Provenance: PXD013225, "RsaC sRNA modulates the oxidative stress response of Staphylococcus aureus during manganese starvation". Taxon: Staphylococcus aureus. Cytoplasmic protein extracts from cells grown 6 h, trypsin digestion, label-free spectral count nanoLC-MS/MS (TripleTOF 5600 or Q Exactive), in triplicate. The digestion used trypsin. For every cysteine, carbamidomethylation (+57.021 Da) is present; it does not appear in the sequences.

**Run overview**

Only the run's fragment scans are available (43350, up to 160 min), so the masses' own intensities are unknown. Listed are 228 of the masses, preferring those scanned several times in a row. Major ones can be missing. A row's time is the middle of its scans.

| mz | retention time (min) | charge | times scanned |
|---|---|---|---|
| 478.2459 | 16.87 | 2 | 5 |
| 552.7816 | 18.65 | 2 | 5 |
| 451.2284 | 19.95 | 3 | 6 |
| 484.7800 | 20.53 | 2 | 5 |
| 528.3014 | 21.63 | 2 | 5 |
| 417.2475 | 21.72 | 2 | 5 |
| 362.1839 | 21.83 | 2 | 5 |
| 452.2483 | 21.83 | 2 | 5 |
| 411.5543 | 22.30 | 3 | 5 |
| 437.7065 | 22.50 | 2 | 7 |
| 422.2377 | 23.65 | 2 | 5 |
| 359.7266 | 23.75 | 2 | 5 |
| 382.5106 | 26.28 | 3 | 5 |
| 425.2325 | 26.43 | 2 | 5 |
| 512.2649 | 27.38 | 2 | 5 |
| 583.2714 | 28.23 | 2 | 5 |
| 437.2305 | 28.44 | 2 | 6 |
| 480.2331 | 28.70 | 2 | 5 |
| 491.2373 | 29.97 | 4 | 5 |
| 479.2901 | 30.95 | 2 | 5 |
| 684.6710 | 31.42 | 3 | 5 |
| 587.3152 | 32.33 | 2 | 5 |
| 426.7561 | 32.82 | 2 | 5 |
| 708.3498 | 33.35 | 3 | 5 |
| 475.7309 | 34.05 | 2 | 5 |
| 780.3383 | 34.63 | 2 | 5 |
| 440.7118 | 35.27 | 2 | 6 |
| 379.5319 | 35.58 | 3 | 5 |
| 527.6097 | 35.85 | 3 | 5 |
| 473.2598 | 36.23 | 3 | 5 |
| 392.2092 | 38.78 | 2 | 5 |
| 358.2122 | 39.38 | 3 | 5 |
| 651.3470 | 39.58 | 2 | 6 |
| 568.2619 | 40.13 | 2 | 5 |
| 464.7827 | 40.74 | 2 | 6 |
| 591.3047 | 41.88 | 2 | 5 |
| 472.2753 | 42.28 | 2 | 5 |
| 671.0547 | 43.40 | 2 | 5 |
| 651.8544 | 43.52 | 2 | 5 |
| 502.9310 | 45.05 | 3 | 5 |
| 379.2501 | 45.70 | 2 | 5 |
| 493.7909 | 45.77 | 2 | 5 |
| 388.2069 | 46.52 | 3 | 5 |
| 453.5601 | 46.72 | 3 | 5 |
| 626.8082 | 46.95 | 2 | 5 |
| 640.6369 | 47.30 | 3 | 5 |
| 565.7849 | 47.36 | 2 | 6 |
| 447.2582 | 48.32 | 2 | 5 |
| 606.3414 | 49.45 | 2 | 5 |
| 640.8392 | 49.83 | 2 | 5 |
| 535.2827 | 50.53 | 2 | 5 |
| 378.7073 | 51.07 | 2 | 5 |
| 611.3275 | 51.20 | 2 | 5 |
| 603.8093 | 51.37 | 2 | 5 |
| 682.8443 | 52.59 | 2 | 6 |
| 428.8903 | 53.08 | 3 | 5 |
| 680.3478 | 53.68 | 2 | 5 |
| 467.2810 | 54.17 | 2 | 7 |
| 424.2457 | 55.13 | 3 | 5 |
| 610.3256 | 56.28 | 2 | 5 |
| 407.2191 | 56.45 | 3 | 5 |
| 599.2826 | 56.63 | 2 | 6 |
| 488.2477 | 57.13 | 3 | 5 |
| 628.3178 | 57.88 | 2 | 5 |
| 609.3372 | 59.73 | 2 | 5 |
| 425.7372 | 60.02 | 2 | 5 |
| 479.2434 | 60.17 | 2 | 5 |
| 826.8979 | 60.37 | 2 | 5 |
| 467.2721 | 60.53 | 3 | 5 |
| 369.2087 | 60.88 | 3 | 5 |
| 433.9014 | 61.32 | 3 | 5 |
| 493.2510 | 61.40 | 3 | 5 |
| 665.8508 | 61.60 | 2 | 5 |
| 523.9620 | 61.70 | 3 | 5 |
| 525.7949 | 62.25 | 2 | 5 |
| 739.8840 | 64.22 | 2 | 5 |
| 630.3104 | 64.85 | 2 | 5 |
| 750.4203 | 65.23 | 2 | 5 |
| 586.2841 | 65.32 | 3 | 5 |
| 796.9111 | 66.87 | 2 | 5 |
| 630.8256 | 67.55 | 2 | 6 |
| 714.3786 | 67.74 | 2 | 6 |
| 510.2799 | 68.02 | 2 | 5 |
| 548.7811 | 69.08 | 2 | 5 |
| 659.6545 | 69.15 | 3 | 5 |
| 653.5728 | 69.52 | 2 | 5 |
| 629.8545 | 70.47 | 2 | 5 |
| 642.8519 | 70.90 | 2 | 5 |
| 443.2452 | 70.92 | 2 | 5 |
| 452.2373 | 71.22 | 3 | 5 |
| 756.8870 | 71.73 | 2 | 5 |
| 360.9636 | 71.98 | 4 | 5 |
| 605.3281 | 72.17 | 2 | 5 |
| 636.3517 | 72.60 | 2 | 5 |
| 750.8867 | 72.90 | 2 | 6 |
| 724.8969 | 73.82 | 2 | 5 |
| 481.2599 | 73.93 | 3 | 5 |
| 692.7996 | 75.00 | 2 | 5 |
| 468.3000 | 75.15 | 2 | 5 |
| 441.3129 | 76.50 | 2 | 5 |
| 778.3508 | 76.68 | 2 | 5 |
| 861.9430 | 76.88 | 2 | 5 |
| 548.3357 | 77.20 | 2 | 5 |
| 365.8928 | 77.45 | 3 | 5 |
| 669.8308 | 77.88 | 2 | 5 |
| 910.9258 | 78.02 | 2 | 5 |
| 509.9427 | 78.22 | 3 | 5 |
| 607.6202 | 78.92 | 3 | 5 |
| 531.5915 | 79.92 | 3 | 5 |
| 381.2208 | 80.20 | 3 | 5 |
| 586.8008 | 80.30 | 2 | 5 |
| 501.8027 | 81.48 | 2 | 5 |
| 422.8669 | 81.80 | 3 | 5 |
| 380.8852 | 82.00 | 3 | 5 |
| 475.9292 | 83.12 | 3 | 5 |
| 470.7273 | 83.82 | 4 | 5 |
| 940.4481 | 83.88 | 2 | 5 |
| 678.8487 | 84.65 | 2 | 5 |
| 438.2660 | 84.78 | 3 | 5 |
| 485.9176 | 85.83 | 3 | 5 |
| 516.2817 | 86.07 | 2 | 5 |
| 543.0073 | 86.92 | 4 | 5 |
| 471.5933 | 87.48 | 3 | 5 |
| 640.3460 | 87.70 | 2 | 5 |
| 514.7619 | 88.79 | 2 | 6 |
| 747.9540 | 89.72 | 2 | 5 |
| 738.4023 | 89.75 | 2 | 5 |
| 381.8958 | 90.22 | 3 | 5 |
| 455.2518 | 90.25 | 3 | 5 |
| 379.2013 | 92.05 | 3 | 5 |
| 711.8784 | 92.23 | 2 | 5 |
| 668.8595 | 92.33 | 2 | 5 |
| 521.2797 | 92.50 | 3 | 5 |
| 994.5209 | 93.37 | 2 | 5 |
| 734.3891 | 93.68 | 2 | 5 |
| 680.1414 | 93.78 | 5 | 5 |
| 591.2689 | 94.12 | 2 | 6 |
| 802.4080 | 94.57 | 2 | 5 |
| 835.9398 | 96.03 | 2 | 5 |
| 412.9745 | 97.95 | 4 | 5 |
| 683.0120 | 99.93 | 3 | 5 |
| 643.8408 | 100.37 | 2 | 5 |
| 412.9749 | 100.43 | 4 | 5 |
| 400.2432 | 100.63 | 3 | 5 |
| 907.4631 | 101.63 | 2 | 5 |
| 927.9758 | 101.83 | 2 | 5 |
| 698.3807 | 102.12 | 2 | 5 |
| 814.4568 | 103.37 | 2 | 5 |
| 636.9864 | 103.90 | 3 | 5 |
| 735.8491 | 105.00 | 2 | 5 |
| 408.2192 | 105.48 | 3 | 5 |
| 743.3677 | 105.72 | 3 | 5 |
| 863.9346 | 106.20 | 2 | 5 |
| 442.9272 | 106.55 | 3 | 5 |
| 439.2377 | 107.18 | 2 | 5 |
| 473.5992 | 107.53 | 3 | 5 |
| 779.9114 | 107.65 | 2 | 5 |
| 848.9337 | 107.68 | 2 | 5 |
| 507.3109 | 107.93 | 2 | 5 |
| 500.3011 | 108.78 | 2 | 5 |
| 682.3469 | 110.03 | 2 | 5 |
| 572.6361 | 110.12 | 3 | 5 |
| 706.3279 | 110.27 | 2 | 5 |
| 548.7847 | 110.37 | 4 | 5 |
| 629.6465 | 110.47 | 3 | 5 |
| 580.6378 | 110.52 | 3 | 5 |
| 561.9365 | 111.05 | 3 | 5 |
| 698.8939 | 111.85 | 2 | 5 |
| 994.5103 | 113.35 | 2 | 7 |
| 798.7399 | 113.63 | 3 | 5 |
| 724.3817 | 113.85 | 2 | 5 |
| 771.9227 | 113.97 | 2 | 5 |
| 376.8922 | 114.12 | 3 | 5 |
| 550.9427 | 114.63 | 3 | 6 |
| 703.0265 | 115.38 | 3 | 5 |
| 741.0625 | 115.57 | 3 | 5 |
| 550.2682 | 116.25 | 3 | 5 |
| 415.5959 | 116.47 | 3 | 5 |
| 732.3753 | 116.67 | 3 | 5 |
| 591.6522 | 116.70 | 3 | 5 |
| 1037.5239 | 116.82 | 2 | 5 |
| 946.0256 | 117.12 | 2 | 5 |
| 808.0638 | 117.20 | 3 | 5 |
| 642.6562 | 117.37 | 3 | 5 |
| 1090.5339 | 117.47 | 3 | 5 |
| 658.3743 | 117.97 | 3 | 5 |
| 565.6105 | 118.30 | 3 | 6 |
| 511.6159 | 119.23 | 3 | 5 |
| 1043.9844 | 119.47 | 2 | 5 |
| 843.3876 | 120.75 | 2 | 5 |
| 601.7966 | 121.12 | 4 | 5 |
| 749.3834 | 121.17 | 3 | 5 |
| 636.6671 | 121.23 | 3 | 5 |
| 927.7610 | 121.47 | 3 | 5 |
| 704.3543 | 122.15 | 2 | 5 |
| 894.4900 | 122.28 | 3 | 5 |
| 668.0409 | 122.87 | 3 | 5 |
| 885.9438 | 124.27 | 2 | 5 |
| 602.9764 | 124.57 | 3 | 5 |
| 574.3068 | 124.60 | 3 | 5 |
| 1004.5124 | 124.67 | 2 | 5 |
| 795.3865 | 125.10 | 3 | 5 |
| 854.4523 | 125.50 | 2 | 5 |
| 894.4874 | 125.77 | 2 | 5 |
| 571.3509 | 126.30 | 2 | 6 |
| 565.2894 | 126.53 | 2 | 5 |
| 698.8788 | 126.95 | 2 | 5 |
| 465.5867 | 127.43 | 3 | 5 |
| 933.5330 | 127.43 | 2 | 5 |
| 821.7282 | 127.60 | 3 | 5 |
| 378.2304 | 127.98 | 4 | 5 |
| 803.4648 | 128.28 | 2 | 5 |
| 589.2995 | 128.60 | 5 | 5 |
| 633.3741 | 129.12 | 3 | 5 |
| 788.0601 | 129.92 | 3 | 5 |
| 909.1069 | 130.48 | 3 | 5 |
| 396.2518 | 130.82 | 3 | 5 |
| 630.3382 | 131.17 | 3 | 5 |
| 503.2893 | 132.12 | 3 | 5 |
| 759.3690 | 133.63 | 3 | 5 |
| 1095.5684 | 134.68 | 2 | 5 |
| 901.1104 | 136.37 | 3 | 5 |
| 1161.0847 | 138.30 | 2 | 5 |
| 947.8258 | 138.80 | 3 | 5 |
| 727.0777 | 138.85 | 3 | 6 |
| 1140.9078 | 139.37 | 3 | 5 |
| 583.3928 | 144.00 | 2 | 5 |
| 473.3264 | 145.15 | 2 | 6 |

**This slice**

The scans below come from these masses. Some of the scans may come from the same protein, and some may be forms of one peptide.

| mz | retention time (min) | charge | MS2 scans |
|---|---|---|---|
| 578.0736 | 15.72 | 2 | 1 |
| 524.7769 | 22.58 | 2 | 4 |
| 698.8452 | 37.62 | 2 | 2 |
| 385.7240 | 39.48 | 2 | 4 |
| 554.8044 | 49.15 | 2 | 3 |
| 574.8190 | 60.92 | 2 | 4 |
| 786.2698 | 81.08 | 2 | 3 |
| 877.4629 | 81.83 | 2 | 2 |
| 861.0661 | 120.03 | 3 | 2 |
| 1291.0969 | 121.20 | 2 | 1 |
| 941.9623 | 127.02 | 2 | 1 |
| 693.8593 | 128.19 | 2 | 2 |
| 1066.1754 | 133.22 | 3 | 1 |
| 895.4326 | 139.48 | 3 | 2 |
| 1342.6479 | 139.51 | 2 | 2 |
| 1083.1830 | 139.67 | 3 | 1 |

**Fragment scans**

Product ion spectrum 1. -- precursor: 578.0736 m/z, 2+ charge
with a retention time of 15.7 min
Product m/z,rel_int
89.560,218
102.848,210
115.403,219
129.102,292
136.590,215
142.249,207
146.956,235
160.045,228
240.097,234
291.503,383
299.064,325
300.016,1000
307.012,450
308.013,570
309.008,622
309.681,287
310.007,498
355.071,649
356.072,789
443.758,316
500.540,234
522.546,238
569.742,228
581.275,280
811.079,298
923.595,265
Annotation: no assignments
Top candidate: no confident match

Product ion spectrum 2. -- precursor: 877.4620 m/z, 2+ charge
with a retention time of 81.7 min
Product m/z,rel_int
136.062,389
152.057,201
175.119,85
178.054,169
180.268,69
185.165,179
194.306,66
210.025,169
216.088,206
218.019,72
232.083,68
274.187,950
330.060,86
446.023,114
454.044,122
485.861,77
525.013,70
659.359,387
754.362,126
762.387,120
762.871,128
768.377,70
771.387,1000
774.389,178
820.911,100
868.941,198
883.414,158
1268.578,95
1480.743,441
Annotation: no assignments
Top candidate: no peptide assigned

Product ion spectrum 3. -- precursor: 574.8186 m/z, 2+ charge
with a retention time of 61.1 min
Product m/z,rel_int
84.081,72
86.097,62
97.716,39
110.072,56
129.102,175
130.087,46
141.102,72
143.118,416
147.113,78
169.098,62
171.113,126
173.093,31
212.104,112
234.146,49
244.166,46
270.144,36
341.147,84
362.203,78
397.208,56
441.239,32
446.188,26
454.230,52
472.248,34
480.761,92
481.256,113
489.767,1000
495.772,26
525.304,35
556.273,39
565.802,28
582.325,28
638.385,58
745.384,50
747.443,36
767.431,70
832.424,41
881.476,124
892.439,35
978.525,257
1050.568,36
Annotation: 84.081 is imm(K-NH3); 86.097 is imm(L/I); 129.102 is y_1-H2O; 130.087 is y_1-NH3; 143.118 is a_2; 147.113 is y_1; 171.113 is b_2; 212.104 is int PN; 234.146 is y_2; 341.147 is int PNE; 397.208 is y_3; 441.239 is y_7 2+; 454.230 is int PNEL; 480.761 is y_8-H2O 2+; 481.256 is y_8-NH3 2+; 489.767 is y_8 2+; 525.304 is y_4; 582.325 is int PNELK; 638.385 is y_5; 745.384 is int PNELKY; 767.431 is y_6; 881.476 is y_7; 978.525 is y_8
Top candidate: AVPNELKYSK
Confidence in the match: high, 99%
Source protein: Glycine cleavage system H protein (gcvH, P64213)

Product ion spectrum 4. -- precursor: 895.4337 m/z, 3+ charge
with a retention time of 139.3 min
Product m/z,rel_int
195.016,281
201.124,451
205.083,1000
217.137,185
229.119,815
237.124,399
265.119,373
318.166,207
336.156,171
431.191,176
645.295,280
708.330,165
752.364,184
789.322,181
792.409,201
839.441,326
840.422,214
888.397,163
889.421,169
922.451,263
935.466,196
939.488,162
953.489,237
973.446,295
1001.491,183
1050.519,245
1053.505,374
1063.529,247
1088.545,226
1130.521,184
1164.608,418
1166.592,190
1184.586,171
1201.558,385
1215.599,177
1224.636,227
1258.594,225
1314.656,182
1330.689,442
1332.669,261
Annotation: 201.124 is a_2; 205.083 is y_2; 229.119 is b_2; 318.166 is y_3; 431.191 is y_4-H2O; 888.397 is b_8; 889.421 is p-H2O 3+; 1001.491 is b_9; 1130.521 is b_10; 1201.558 is b_11; 1314.656 is b_12
Top candidate: VEISDESQLEALLTAEKYSEMIGE
Confidence in the match: low, 45%
Runners-up: VEISDESQIEALLTAEKYSEMIGE (low, 45%)
The sequence fits with Ile and with Leu.
Source protein: Glycine cleavage system H protein (gcvH, P64213)

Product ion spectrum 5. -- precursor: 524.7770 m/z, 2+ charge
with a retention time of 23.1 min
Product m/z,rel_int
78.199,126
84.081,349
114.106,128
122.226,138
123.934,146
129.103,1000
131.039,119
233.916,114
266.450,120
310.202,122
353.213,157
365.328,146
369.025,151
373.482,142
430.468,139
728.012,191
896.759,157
Annotation: no assignments
Top candidate: no peptide assigned

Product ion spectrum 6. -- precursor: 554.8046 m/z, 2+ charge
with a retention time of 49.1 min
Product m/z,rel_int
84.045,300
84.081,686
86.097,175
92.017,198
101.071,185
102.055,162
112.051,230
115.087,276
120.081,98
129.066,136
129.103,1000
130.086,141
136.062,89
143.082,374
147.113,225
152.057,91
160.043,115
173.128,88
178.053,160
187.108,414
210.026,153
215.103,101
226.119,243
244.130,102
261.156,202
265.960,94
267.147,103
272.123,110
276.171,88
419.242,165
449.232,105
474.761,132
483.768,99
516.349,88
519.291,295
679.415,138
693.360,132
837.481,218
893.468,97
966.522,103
Annotation: 84.045 is imm(E-H2O); 84.081 is imm(K-NH3); 86.097 is imm(L/I); 101.071 is imm(Q); 102.055 is imm(E); 115.087 is a_2; 129.103 is y_1-H2O; 130.086 is y_1-NH3; 143.082 is b_2; 147.113 is y_1; 244.130 is a_3; 272.123 is b_3; 419.242 is y_7 2+; 474.761 is y_8-H2O 2+; 483.768 is y_8 2+; 516.349 is y_4; 519.291 is y_9 2+; 679.415 is y_5; 837.481 is y_7; 966.522 is y_8
Top candidate: AAESAYKQLK
Confidence in the match: high, 99%
Source protein: Ribonuclease 3 (rnc, P66668)

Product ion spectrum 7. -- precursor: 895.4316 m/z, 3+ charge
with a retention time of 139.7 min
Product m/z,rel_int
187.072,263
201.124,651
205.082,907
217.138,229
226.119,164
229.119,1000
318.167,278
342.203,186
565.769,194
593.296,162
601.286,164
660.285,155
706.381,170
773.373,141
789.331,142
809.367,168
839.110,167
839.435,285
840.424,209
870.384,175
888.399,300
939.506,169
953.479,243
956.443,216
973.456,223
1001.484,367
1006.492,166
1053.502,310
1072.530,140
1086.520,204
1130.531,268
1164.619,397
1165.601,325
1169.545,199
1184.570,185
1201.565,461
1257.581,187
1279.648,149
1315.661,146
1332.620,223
Annotation: 187.072 is y_2-H2O; 201.124 is a_2; 205.082 is y_2; 229.119 is b_2; 318.167 is y_3; 342.203 is b_3; 870.384 is b_8-H2O; 888.399 is b_8; 956.443 is y_8; 1001.484 is b_9; 1006.492 is y_18 2+; 1130.531 is b_10; 1201.565 is b_11; 1257.581 is y_11
Top candidate: VEISDESQLEALLTAEKYSEMIGE
Confidence in the match: low, 45%
Runners-up: VEISDESQIEALLTAEKYSEMIGE (low, 45%)
The sequence fits with Ile and with Leu.
Source protein: Glycine cleavage system H protein (gcvH, P64213)

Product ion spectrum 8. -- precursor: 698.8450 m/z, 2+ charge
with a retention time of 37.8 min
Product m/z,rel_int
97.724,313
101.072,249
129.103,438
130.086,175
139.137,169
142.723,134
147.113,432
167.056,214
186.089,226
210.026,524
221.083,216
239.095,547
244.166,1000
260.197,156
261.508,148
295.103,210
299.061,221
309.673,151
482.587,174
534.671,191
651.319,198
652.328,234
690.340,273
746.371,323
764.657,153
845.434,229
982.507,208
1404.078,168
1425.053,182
Annotation: no assignments
Top candidate: unidentified

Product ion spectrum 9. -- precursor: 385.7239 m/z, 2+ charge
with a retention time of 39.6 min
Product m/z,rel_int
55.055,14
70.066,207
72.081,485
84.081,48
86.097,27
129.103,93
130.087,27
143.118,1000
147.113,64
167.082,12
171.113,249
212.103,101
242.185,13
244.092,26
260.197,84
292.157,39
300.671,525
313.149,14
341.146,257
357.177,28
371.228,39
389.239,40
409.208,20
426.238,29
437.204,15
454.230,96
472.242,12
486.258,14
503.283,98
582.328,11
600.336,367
Relative to scan 3, this peptide measures about 378.19 Da lighter. Recurring here: scan 3's b_2 and y_1. Moved by the same mass, divided by the ion's charge: scan 3's y_5 to 260.197 (y_2 here), y_6 to 389.239 (y_3 here), y_7 to 503.283 (y_4 here), y_8 to 600.336 (y_5 here), y_8 2+ to 300.671 (y_5 2+ here).
Annotation: 70.066 is imm(P); 72.081 is imm(V); 84.081 is imm(K-NH3); 86.097 is imm(L/I); 129.103 is y_1-H2O; 130.087 is y_1-NH3; 143.118 is a_2; 147.113 is y_1; 171.113 is b_2; 212.103 is int PN; 242.185 is y_2-H2O; 244.092 is int NE; 260.197 is y_2; 292.157 is y_5-NH3 2+; 300.671 is y_5 2+; 341.146 is int PNE; 357.177 is int NEL; 371.228 is y_3-H2O; 389.239 is y_3; 454.230 is int PNEL; 486.258 is y_4-NH3; 503.283 is y_4; 582.328 is y_5-H2O; 600.336 is y_5
Top candidate: AVPNELK
Confidence in the match: high, 99%
Source protein: Glycine cleavage system H protein (gcvH, P64213)

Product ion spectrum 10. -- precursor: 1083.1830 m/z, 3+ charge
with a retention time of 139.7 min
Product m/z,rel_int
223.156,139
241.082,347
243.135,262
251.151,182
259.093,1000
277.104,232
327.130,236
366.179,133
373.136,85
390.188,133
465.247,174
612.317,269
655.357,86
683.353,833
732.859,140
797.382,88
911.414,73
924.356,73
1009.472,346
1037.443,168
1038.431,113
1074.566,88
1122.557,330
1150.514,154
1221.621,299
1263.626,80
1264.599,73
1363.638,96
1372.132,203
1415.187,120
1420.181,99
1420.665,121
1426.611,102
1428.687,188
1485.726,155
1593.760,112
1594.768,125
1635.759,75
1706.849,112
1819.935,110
Annotation: no assignments
Top candidate: no peptide assigned
Several fragments fit a peptide of similar m/z: HIDVFAPNDIVNEELINNDHVDDNLIEE (3+), giving 251.151 is b_2; 277.104 is y_2; 366.179 is b_3; 390.188 is y_3; 465.247 is b_4; 612.317 is b_5; 683.353 is b_6; 1009.472 is b_9; 1122.557 is b_10; 1221.621 is b_11; 1426.611 is y_12; 1593.760 is b_14; 1706.849 is b_15

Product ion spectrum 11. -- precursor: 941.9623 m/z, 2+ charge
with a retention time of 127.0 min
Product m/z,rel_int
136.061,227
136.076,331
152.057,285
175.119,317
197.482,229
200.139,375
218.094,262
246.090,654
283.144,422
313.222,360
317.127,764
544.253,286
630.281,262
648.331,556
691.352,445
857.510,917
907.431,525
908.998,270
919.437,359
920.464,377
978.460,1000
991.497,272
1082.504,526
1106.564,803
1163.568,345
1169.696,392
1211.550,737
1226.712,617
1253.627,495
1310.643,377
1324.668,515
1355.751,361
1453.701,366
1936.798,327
Annotation: 175.119 is y_1; 200.139 is int KA; 218.094 is a_2; 246.090 is b_2; 317.127 is b_3; 630.281 is b_6; 691.352 is y_6; 907.431 is y_8; 978.460 is y_9; 1106.564 is y_10; 1253.627 is y_11; 1324.668 is y_12; 1453.701 is y_13
Top candidate: NMALEAFKATDCSGLVR
Confidence in the match: high, 99%
Source protein: D-alanine--D-alanine ligase (ddl, P63891)

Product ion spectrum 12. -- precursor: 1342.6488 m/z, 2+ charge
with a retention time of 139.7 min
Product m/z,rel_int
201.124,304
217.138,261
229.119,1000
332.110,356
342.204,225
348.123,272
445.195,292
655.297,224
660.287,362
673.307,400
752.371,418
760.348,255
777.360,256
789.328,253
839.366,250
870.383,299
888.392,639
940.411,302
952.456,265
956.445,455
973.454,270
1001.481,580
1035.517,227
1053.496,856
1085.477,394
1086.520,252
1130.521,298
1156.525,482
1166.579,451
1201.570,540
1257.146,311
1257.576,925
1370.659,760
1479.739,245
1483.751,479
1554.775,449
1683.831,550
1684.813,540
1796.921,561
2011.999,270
Annotation: 201.124 is a_2; 229.119 is b_2; 332.110 is int SDE; 342.204 is b_3; 348.123 is int SEM; 445.195 is int EISD; 655.297 is b_6-H2O; 673.307 is b_6; 760.348 is b_7; 870.383 is b_8-H2O; 888.392 is b_8; 956.445 is y_8; 1001.481 is b_9; 1085.477 is y_9; 1130.521 is b_10; 1156.525 is y_10; 1201.570 is b_11; 1257.576 is y_11; 1370.659 is y_12; 1483.751 is y_13; 1554.775 is y_14; 1683.831 is y_15; 1796.921 is y_16; 2011.999 is y_18
Top candidate: VEISDESQLEALLTAEKYSEMIGE
Confidence in the match: low, 50%
Runners-up: VEISDESQIEALLTAEKYSEMIGE (low, 50%)
The sequence fits with Ile and with Leu.
Source protein: Glycine cleavage system H protein (gcvH, P64213)

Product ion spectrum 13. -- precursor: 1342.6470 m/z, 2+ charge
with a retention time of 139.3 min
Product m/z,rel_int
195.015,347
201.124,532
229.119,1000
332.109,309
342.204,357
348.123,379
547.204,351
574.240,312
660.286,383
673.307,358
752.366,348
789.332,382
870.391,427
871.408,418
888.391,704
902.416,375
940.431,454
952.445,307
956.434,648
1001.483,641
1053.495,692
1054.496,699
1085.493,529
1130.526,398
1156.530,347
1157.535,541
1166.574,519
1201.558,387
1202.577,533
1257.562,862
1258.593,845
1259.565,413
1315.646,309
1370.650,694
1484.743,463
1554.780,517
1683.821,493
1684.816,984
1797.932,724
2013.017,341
Annotation: 201.124 is a_2; 229.119 is b_2; 332.109 is int SDE; 342.204 is b_3; 348.123 is int SEM; 673.307 is b_6; 870.391 is b_8-H2O; 888.391 is b_8; 956.434 is y_8; 1001.483 is b_9; 1085.493 is y_9; 1130.526 is b_10; 1156.530 is y_10; 1201.558 is b_11; 1257.562 is y_11; 1370.650 is y_12; 1554.780 is y_14; 1683.821 is y_15; 1684.816 is y_15 iso1
Top candidate: VEISDESQLEALLTAEKYSEMIGE
Confidence in the match: low, 50%
Runners-up: VEISDESQIEALLTAEKYSEMIGE (low, 50%)
The sequence fits with Ile and with Leu.
Source protein: Glycine cleavage system H protein (gcvH, P64213)

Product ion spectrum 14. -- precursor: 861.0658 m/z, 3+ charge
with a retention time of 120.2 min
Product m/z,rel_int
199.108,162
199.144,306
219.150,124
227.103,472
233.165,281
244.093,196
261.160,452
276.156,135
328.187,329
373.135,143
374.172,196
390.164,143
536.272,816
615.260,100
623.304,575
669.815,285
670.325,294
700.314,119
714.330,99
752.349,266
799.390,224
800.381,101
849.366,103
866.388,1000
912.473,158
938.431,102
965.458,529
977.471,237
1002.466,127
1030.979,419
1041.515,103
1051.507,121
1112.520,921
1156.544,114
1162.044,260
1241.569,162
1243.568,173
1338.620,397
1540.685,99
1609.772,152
Annotation: 199.108 is int PE-CO; 199.144 is b_2; 227.103 is int PE; 244.093 is int NE; 276.156 is y_2; 328.187 is b_3; 373.135 is int NEE; 374.172 is int PEF; 390.164 is int PYE; 536.272 is y_4; 623.304 is y_5; 669.815 is y_11 2+; 752.349 is y_6; 799.390 is b_7; 849.366 is y_7-NH3; 866.388 is y_7; 912.473 is b_8; 965.458 is y_8; 1041.515 is b_9; 1112.520 is y_9; 1156.544 is b_10; 1241.569 is y_10; 1243.568 is b_11; 1338.620 is y_11; 1540.685 is y_13
Top candidate: VVEVNEELEDSPEFVNESPYEK
Confidence in the match: high, 99%
Source protein: Glycine cleavage system H protein (gcvH, P64213)

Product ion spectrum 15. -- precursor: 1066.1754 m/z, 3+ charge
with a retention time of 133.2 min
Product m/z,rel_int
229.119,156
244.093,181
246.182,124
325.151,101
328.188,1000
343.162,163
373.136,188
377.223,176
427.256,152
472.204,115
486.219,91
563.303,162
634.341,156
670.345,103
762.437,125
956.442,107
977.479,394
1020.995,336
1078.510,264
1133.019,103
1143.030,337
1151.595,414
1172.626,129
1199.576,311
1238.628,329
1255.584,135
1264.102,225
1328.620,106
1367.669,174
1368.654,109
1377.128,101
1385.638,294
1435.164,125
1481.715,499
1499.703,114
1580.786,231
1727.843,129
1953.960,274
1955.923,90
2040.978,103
Against scan 14, the neutral mass is about 615.33 Da heavier. Recurring here: that scan's b_3. Shifted by that mass: scan 14's y_4 to 1151.595 (y_9 here), y_5 to 1238.628 (y_10 here), y_6 to 1367.669 (y_11 here), y_7 to 1481.715 (y_12 here), y_8 to 1580.786 (y_13 here).
Annotation: 229.119 is int VE; 244.093 is int NE; 246.182 is y_2; 325.151 is int EVN-H2O; 328.188 is b_3; 343.162 is int EVN; 373.136 is int NEE; 377.223 is y_3; 427.256 is b_4; 472.204 is int EVNE; 486.219 is int NEEL; 563.303 is y_4; 634.341 is y_5; 670.345 is b_6; 762.437 is y_6; 977.479 is y_16 2+; 1020.995 is y_17 2+; 1078.510 is y_18 2+; 1143.030 is y_19 2+; 1151.595 is y_9; 1199.576 is y_20 2+; 1238.628 is y_10; 1255.584 is y_21-NH3 2+; 1264.102 is y_21 2+; 1328.620 is y_22 2+; 1367.669 is y_11; 1377.128 is y_23-NH3 2+; 1385.638 is y_23 2+; 1435.164 is y_24 2+; 1481.715 is y_12; 1499.703 is y_25 2+; 1580.786 is y_13; 1727.843 is y_14; 1953.960 is y_16; 2040.978 is y_17
Top candidate: VVEVNEELEDSPEFVNESPYEKAWMVK
Confidence in the match: high, 99%
Source protein: Glycine cleavage system H protein (gcvH, P64213)

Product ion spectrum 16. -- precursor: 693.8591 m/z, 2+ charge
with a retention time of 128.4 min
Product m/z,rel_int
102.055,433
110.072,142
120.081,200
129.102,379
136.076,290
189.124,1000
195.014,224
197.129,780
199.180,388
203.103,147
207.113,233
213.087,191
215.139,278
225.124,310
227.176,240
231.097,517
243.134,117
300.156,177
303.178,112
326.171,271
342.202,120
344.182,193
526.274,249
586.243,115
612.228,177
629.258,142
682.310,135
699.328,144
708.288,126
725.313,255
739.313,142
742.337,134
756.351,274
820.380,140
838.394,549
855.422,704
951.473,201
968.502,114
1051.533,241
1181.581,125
Annotation: no assignments
Top candidate: unidentified

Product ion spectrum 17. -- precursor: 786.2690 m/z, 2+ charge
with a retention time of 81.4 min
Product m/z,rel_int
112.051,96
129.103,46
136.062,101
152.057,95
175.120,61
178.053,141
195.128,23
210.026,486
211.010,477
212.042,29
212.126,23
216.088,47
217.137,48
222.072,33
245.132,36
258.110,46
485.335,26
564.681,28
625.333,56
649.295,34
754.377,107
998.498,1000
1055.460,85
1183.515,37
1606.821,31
Annotation: no assignments
Top candidate: not identified

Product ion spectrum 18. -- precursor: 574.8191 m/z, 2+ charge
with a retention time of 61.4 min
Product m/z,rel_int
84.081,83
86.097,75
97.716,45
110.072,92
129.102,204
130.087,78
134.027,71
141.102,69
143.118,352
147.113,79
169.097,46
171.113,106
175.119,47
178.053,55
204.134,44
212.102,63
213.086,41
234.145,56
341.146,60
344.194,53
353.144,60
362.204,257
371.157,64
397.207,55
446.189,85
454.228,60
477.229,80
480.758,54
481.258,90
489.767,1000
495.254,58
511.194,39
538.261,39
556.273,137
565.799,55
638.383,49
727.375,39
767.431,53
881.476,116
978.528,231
The same precursor as scan 3 and at about the same time. The peaks in common include scan 3's y_1, y_2, y_3, y_5, y_6, y_7, y_8 and y_8 2+.
Annotation: 84.081 is imm(K-NH3); 86.097 is imm(L/I); 129.102 is y_1-H2O; 130.087 is y_1-NH3; 143.118 is a_2; 147.113 is y_1; 171.113 is b_2; 212.102 is int PN; 234.145 is y_2; 341.146 is int PNE; 397.207 is y_3; 454.228 is int PNEL; 480.758 is y_8-H2O 2+; 481.258 is y_8-NH3 2+; 489.767 is y_8 2+; 638.383 is y_5; 767.431 is y_6; 881.476 is y_7; 978.528 is y_8
Top candidate: AVPNELKYSK
Confidence in the match: high, 99%
Source protein: Glycine cleavage system H protein (gcvH, P64213)

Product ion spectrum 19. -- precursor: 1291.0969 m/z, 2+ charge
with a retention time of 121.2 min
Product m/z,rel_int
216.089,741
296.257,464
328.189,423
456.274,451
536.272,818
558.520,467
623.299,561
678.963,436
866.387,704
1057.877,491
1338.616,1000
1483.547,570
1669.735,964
Same neutral mass as scan 14, at another charge. Recurring here: that scan's b_3, y_4, y_5, y_7 and y_11.
Annotation: 328.189 is b_3; 536.272 is y_4; 623.299 is y_5; 866.387 is y_7; 1338.616 is y_11; 1669.735 is y_14
Top candidate: VVEVNEELEDSPEFVNESPYEK
Confidence in the match: fairly high, 90%
Source protein: Glycine cleavage system H protein (gcvH, P64213)

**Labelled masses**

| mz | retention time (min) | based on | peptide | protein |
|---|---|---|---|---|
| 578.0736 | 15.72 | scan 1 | unlabelled | - |
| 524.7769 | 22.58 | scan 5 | unlabelled | - |
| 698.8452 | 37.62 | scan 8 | unlabelled | - |
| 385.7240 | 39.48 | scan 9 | AVPNELK | gcvH |
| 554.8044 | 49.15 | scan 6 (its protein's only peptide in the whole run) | AAESAYKQLK | rnc (rests on one peptide) |
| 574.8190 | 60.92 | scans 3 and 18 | AVPNELKYSK | gcvH |
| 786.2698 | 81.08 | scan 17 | unlabelled | - |
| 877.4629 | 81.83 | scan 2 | unlabelled | - |
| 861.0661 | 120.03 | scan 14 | VVEVNEELEDSPEFVNESPYEK | gcvH |
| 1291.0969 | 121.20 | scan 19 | VVEVNEELEDSPEFVNESPYEK | gcvH |
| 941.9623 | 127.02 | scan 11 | NMALEAFKATDCSGLVR | ddl |
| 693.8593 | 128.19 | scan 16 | unlabelled | - |
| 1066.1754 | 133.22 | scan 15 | VVEVNEELEDSPEFVNESPYEKAWMVK | gcvH |
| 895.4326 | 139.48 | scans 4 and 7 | VEISDESQLEALLTAEKYSEMIGE (I or L uncertain) | gcvH |
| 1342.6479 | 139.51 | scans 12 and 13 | VEISDESQLEALLTAEKYSEMIGE (I or L uncertain) | gcvH |
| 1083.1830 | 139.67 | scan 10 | unlabelled | - |

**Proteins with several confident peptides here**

- Scans 3, 4, 7, 9, 12, 13, 14, 15, 18 and 19: 5 peptides of Glycine cleavage system H protein (gcvH, P64213). These scans cover residues 2-11 and 76-126 of its 126 residues.